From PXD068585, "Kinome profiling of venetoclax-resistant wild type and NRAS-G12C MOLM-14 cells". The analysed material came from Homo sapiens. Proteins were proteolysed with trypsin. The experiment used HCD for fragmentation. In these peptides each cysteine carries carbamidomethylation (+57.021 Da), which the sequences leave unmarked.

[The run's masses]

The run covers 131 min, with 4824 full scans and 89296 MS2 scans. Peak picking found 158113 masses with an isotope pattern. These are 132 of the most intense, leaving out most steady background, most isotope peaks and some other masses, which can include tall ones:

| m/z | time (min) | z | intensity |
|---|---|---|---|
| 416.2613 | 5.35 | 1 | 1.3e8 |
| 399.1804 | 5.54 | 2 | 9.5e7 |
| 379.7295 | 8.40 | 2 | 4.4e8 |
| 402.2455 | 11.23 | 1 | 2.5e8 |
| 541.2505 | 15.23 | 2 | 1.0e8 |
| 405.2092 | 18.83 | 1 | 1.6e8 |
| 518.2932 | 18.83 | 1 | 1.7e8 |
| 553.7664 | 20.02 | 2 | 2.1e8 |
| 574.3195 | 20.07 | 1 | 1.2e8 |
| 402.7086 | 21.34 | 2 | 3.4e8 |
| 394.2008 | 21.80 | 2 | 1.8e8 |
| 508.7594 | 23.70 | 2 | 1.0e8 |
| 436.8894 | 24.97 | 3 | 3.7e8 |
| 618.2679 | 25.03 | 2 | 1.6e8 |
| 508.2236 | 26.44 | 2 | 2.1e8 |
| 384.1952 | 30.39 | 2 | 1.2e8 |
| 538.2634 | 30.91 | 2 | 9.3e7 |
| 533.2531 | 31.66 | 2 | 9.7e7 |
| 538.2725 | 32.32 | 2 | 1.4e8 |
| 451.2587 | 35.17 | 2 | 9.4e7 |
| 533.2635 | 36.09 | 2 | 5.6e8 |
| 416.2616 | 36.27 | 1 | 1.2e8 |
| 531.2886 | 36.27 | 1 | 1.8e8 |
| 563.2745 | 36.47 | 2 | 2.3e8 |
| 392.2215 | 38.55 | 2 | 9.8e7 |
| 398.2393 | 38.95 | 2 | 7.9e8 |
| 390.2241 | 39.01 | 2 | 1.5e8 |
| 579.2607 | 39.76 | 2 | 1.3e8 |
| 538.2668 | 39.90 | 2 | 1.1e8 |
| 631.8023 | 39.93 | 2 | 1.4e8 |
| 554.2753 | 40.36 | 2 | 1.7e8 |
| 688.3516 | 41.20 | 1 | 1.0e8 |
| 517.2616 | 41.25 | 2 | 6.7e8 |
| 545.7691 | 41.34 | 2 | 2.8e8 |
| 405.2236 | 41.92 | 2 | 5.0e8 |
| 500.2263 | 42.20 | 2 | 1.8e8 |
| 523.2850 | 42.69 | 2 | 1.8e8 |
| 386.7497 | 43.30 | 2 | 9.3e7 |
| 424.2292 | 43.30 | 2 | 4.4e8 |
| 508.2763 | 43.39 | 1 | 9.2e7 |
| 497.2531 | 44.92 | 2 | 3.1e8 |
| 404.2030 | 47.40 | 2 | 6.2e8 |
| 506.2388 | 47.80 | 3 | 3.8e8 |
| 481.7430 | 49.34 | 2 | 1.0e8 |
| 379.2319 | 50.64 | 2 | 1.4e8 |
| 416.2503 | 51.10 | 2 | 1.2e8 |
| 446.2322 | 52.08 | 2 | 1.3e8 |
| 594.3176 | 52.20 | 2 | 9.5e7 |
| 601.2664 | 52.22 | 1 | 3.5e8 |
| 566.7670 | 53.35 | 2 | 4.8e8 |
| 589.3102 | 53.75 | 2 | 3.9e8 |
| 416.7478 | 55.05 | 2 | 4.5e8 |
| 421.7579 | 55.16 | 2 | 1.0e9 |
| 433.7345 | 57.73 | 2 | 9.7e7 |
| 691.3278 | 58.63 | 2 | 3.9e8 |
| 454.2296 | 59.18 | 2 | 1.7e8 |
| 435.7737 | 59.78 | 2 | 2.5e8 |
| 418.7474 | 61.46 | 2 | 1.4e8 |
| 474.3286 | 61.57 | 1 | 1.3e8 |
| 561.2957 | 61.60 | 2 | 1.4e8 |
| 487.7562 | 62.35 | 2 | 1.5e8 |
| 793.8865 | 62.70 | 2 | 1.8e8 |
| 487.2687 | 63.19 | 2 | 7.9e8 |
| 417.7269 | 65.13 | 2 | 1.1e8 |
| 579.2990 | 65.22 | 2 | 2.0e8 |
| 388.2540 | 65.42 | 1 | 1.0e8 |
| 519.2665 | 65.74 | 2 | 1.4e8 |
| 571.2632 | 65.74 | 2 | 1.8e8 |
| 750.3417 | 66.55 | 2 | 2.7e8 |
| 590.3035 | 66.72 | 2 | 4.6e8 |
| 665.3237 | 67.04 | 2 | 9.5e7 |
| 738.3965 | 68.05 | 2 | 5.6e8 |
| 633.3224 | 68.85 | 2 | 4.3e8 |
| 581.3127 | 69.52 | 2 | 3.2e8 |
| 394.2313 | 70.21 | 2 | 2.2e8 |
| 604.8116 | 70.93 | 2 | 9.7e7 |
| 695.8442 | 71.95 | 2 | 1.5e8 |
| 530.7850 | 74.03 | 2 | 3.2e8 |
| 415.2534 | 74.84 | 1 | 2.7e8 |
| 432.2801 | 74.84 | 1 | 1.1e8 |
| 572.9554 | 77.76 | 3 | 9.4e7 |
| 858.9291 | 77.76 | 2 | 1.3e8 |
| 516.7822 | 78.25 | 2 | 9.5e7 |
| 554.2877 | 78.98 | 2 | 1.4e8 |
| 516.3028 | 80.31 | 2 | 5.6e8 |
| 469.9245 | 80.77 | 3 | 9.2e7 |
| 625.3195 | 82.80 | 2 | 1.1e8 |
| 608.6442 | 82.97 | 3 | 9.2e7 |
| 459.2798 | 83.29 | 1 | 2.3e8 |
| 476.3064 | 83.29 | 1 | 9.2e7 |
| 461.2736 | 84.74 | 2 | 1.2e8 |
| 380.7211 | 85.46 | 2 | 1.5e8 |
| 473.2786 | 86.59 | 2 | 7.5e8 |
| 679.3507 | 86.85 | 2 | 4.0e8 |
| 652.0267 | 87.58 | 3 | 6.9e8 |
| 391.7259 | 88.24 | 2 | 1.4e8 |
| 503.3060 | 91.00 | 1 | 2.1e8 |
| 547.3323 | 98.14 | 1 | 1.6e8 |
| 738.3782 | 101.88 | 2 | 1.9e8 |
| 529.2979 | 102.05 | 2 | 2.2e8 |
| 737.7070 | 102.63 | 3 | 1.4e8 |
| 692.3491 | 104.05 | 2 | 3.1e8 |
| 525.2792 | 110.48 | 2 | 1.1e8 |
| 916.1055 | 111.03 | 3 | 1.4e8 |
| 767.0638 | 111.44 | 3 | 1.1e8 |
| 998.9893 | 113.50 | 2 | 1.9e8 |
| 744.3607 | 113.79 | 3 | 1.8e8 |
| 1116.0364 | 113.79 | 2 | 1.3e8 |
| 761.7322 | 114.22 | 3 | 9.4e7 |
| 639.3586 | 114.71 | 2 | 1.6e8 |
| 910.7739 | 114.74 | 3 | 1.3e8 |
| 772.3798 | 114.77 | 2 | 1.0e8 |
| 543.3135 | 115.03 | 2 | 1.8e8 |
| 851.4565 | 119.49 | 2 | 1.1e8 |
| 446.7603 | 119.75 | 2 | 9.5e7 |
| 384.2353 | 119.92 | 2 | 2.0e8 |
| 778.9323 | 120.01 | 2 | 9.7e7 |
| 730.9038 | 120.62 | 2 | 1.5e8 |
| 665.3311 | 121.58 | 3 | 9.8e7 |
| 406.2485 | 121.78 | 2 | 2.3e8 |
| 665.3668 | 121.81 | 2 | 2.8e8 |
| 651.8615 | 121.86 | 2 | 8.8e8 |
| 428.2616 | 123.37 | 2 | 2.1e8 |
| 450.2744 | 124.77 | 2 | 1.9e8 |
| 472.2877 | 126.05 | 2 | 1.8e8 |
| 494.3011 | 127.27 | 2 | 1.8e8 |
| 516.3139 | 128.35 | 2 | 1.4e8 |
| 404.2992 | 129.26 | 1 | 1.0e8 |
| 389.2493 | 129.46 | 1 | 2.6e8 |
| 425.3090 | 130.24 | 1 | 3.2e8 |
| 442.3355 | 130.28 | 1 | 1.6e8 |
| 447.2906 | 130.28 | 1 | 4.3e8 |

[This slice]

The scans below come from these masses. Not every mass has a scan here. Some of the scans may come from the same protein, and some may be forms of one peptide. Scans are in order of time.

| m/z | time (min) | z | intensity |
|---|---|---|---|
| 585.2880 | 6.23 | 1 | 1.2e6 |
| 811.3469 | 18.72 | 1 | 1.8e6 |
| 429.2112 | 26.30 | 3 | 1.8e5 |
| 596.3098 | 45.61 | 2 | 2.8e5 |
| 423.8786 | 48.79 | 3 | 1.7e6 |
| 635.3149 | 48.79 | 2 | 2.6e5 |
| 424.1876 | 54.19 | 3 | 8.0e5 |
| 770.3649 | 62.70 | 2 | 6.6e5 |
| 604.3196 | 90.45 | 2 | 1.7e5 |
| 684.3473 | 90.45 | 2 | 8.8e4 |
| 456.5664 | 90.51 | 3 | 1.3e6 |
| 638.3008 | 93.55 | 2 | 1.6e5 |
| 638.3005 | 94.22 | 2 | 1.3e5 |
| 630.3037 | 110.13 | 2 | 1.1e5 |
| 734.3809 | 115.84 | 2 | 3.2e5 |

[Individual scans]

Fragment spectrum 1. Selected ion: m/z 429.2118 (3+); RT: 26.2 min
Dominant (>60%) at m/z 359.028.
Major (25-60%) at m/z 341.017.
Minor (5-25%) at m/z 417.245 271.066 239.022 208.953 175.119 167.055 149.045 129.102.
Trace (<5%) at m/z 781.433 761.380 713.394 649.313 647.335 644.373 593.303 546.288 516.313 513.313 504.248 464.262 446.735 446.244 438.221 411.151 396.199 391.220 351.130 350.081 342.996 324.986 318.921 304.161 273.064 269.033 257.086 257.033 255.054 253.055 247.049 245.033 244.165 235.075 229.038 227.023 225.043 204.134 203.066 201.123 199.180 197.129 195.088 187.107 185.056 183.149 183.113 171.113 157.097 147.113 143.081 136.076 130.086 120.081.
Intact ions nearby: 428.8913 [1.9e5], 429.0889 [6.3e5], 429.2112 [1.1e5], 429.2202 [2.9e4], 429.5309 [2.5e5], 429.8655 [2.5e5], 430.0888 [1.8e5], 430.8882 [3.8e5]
Assigned peaks:
129.10 → y1-H2O
130.09 → y1-NH3
147.11 → y1
187.11 → y2-NH3
195.09 → b2
204.13 → y2
464.26 → b5
546.29 → y6
593.30 → b6
Peptide: GHGVLEM[+15.9949]PSGTGK
Confidence in the match: fairly confident, 90%

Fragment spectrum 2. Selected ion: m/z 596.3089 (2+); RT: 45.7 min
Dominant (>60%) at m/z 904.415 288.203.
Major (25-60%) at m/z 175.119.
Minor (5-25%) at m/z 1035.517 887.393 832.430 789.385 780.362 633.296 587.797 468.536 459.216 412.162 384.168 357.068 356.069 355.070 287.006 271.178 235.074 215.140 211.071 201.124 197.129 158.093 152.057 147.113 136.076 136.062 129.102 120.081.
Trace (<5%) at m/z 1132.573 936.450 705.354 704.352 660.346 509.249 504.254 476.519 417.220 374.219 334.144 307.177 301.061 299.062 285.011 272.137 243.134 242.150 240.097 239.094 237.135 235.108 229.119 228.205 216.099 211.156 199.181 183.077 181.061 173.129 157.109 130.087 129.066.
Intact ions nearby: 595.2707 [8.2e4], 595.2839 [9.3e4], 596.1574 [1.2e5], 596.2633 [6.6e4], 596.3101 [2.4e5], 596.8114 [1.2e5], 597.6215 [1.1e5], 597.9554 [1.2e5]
Assigned peaks:
120.08 → immonium F
157.11 → y1-H2O
158.09 → y1-NH3
175.12 → y1
201.12 → internal DL-CO
229.12 → internal DL
271.18 → y2-NH3
288.20 → y2
509.25 → b8++
587.80 → precursor-NH3++
660.35 → b5
789.39 → b6
887.39 → b7-NH3
904.42 → b7
936.45 → y7
1035.52 → y8
Peptide: RVFQEEDLR
Confidence in the match: confident, 99%

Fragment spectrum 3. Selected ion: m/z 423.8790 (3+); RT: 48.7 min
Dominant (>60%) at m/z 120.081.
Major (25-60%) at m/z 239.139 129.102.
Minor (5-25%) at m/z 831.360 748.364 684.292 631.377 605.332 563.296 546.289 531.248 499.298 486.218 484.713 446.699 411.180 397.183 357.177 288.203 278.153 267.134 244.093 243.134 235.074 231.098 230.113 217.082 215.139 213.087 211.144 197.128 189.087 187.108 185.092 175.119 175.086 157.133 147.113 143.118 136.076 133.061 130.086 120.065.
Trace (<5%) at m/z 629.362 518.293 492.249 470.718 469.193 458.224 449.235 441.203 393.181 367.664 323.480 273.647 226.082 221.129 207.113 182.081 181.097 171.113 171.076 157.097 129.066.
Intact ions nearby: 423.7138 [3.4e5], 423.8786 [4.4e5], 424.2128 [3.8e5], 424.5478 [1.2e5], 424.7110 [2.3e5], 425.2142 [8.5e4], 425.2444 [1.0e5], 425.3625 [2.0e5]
Assigned peaks:
129.10 → y1-H2O
130.09 → y1-NH3
147.11 → y1
187.11 → y2-NH3
273.65 → y6++
449.24 → y5
546.29 → y6
Peptide: GHGVLEMPSGTGK
Confidence in the match: fairly confident, 90%

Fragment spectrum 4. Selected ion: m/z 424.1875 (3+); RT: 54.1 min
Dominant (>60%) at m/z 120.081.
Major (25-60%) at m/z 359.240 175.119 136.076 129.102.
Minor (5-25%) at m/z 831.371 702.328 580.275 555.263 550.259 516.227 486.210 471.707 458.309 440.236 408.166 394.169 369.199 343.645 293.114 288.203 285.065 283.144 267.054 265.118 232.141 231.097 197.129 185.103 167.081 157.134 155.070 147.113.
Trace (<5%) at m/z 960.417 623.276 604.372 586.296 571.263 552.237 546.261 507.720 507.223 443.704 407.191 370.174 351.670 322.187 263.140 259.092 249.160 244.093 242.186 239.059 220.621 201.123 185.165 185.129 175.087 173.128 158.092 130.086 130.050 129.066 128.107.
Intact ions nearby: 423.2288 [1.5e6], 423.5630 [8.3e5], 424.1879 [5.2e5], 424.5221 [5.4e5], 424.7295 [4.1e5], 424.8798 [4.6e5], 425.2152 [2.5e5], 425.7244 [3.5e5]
Assigned peaks:
120.08 → immonium F
136.08 → immonium Y
158.09 → y1-NH3
175.12 → y1
185.10 → y3++
220.62 → y4++
231.10 → internal EE-CO
232.14 → y2
259.09 → internal EE
265.12 → internal YE-CO
283.14 → a2
293.11 → internal YE
351.67 → y6++
369.20 → y3
440.24 → y4
471.71 → y8-H2O++
555.26 → y5
702.33 → y6
831.37 → y7
960.42 → y8
Peptide: FYEEFDAHGR
Confidence in the match: confident, 99%

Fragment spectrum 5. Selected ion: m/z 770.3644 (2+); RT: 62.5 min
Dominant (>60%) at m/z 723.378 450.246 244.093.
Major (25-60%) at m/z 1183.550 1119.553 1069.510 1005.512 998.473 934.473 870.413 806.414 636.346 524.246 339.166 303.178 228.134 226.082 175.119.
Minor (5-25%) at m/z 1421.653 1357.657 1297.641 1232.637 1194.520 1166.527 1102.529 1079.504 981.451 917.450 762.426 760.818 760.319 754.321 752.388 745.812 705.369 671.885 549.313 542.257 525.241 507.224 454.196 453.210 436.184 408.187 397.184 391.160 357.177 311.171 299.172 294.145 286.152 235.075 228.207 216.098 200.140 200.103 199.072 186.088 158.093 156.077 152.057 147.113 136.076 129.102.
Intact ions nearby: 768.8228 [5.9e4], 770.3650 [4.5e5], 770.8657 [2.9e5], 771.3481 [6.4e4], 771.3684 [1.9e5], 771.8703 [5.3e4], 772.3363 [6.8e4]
Assigned peaks:
158.09 → y1-NH3
175.12 → y1
186.09 → internal NA
200.10 → internal AQ
200.14 → internal NL-CO
216.10 → a2
226.08 → b2-H2O
228.13 → internal NL
235.08 → internal M[+15.9949]S
244.09 → b2
286.15 → y2-NH3
299.17 → internal LNA
303.18 → y2
339.17 → b3-H2O
357.18 → b3
450.25 → y3
453.21 → b4-H2O
454.20 → b4-NH3
524.25 → b5-H2O
542.26 → b5
549.31 → y4
636.35 → y5
705.37 → y6-H2O
723.38 → y6
806.41 → y7-CH4SO
870.41 → y7
934.47 → y8-CH4SO
981.45 → y8-NH3
998.47 → y8
1005.51 → y9-CH4SO
1069.51 → y9
1119.55 → y10-CH4SO
1166.53 → y10-NH3
1183.55 → y10
1232.64 → y11-CH4SO
Peptide: ENLNAQM[+15.9949]SSVFQR
Confidence in the match: confident, 99%

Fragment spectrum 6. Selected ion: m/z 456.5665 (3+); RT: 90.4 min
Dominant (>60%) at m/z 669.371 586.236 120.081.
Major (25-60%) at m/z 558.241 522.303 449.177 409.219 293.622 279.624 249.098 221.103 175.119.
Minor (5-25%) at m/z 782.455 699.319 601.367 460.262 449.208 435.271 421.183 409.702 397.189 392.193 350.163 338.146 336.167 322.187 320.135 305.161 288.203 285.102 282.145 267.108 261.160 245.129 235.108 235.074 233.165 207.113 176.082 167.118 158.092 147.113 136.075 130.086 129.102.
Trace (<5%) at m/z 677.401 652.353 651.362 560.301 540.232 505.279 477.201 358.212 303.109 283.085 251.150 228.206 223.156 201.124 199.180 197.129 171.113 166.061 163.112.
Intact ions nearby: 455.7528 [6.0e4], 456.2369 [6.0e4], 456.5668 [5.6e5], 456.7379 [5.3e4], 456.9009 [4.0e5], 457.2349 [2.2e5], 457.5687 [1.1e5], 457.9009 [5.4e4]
Assigned peaks:
120.08 → immonium F
158.09 → y1-NH3
175.12 → y1
201.12 → internal LS
207.11 → internal SF-CO
221.10 → a2
223.16 → internal HI-CO
233.17 → internal IF-CO
235.11 → internal SF
249.10 → b2
251.15 → internal HI
261.16 → internal IF
267.11 → internal EH
293.62 → b5++
303.11 → b3-NH3
305.16 → y2-NH3
320.14 → b3
322.19 → y2
338.15 → internal HAE
350.16 → b6++
392.19 → y3-NH3
409.22 → y3
421.18 → a4
449.18 → b4
460.26 → y7++
505.28 → y4-NH3
522.30 → y4
558.24 → a5
560.30 → y9++
586.24 → b5
651.36 → y5-H2O
669.37 → y5
699.32 → b6
782.46 → y6
Peptide: [-17.0265]-QHAEHIFLSFR
Confidence in the match: confident, 99%

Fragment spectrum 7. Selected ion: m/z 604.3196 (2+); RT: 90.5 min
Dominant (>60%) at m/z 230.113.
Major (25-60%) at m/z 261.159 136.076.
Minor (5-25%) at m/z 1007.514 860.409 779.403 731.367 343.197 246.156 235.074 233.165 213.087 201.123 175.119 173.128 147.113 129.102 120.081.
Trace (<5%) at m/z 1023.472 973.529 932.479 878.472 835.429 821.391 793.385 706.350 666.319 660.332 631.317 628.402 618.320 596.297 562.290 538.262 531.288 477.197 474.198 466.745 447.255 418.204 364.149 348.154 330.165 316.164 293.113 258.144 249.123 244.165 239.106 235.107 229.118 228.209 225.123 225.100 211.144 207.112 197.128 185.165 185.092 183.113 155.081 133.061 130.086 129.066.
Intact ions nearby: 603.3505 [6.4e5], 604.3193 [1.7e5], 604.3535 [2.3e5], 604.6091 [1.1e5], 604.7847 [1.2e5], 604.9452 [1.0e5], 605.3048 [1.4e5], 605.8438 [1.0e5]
Assigned peaks:
120.08 → immonium F
173.13 → a2
175.12 → y1
183.11 → b2-H2O
201.12 → b2
330.17 → b3
538.26 → y4
666.32 → y5
779.40 → y6
878.47 → y7
1007.51 → y8
Peptide: TVEVLQEFSR
Confidence in the match: fairly confident, 90%

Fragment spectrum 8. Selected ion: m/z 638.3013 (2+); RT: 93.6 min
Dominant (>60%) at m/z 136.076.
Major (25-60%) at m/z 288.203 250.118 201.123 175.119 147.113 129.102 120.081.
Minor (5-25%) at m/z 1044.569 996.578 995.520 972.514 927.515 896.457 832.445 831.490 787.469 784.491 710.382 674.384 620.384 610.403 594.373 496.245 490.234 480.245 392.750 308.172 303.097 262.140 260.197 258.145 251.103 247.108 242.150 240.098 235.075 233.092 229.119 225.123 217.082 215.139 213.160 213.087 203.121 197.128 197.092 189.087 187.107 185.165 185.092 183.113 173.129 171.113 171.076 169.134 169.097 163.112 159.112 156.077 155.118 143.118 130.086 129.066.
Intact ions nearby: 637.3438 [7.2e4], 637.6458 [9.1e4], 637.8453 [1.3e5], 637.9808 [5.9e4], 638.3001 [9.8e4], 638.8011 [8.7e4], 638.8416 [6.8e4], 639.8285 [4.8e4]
Assigned peaks:
120.08 → immonium F
129.10 → y1-H2O
130.09 → y1-NH3
136.08 → immonium Y
147.11 → y1
189.09 → a2
217.08 → b2
262.14 → y2
480.25 → y4
896.46 → y8
995.52 → y9-CH4SO
Peptide: TDYGLM[+15.9949]VFADK
Confidence in the match: confident, 99%

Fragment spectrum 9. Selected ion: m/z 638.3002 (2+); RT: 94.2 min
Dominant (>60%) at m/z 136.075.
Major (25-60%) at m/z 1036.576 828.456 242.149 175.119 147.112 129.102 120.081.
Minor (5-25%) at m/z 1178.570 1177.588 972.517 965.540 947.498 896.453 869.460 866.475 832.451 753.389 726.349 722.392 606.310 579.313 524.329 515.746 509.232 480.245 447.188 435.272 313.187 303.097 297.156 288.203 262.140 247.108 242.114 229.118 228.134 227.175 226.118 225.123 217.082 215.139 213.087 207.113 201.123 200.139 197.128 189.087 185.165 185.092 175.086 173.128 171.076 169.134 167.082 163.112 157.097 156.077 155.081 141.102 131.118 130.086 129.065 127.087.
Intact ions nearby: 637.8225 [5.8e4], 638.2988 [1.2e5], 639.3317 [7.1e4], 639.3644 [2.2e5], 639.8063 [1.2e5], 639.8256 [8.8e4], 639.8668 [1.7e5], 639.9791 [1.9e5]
The same precursor as scan 8. Recurring here: that scan's b2, y1, y2, y4 and y8.
Assigned peaks:
120.08 → immonium F
129.10 → y1-H2O
130.09 → y1-NH3
136.08 → immonium Y
147.11 → y1
189.09 → a2
217.08 → b2
262.14 → y2
480.25 → y4
579.31 → y5
726.35 → y6
832.45 → y8-CH4SO
896.45 → y8
Peptide: TDYGLM[+15.9949]VFADK
Confidence in the match: confident, 99%

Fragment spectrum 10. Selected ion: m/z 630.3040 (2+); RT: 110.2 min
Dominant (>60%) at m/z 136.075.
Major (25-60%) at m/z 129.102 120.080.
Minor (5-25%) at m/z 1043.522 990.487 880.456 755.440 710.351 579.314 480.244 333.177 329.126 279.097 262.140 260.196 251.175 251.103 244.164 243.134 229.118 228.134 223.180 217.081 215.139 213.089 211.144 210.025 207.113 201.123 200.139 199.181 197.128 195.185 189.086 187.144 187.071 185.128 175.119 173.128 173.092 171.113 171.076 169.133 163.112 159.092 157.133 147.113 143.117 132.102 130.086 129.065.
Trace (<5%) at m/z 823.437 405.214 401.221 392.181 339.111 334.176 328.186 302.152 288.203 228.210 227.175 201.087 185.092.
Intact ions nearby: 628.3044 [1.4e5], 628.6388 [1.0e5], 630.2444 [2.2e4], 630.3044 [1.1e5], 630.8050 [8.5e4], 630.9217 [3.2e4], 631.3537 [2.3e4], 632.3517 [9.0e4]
Relative to scan 9, the neutral mass is about 15.99 Da lighter. Recurring here: that scan's b2, y1, y2, y4 and y5. Moved by the same mass: that scan's y6 to 710.35, y8 to 880.46.
Assigned peaks:
120.08 → immonium F
129.10 → y1-H2O
130.09 → y1-NH3
136.08 → immonium Y
143.12 → internal GL-CO
147.11 → y1
171.11 → internal GL
187.07 → internal AD
189.09 → a2
217.08 → b2
251.10 → internal DY-CO
262.14 → y2
279.10 → internal DY
302.15 → internal GLM
333.18 → y3
334.18 → internal YGL
401.22 → internal GLMV
480.24 → y4
579.31 → y5
710.35 → y6
823.44 → y7
880.46 → y8
1043.52 → y9
Peptide: TDYGLMVFADK
Confidence in the match: confident, 99%

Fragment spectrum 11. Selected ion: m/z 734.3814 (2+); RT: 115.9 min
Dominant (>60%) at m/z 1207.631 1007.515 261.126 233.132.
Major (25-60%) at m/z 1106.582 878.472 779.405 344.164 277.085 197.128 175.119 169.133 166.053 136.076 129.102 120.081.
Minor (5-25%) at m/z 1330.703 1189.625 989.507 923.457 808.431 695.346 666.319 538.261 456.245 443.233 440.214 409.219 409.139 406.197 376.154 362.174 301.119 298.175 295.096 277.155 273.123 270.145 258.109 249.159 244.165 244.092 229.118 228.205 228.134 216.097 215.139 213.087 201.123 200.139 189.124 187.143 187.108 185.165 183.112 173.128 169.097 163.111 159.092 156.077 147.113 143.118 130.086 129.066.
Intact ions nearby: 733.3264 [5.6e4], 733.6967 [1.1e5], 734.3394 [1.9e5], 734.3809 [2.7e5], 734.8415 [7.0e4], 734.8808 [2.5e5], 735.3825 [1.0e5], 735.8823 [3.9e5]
Compared with scan 7, this peptide measures about 260.12 Da heavier. Shared peaks include that scan's y1, y4, y5, y6, y7 and y8.
Assigned peaks:
120.08 → immonium F
173.13 → internal TV-CO
175.12 → y1
183.11 → internal TV-H2O
187.14 → internal LT-CO
197.13 → b2-CH4SO
201.12 → internal TV
215.14 → internal LT
229.12 → internal VE
233.13 → a2
258.11 → internal QE
261.13 → b2
298.18 → b3-CH4SO
344.16 → b3-H2O
362.17 → b3
409.22 → y3
443.23 → b4-H2O
538.26 → y4
666.32 → y5
779.41 → y6
878.47 → y7
989.51 → y8-H2O
1007.52 → y8
1106.58 → y9
1189.63 → y10-H2O
1207.63 → y10
Peptide: M[+15.9949]LTVEVLQEFSR
Confidence in the match: confident, 99%

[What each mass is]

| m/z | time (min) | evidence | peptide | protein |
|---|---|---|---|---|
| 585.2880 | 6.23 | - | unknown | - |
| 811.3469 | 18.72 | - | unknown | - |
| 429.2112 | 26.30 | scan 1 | GHGVLEM[+15.9949]PSGTGK | ERCC2 |
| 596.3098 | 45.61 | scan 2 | RVFQEEDLR | XPO4 |
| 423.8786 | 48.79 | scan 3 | GHGVLEMPSGTGK | ERCC2 |
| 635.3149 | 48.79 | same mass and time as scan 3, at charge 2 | GHGVLEMPSGTGK | ERCC2 |
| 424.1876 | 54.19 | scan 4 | FYEEFDAHGR | ERCC2 |
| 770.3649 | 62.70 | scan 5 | ENLNAQM[+15.9949]SSVFQR | XPO4 |
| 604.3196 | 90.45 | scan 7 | TVEVLQEFSR | XPO4 |
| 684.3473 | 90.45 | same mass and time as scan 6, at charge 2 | [-17.0265]-QHAEHIFLSFR | XPO4 |
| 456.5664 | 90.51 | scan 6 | [-17.0265]-QHAEHIFLSFR | XPO4 |
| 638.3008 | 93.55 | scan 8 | TDYGLM[+15.9949]VFADK | ERCC2 |
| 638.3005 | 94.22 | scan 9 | TDYGLM[+15.9949]VFADK | ERCC2 |
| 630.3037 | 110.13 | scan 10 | TDYGLMVFADK | ERCC2 |
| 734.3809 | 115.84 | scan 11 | M[+15.9949]LTVEVLQEFSR | XPO4 |

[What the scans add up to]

- Scans 1, 3, 4, 8, 9 and 10: 3 peptides of General transcription and DNA repair factor IIH helicase subunit XPD (ERCC2, P18074). These scans cover residues 36-48, 157-166 and 672-682 of its 760 residues.
- Scans 2, 5, 6, 7 and 11: 5 peptides of Exportin-4 (XPO4, Q9C0E2). These scans cover residues 35-45, 188-196, 200-211 and 213-225 of its 1151 residues.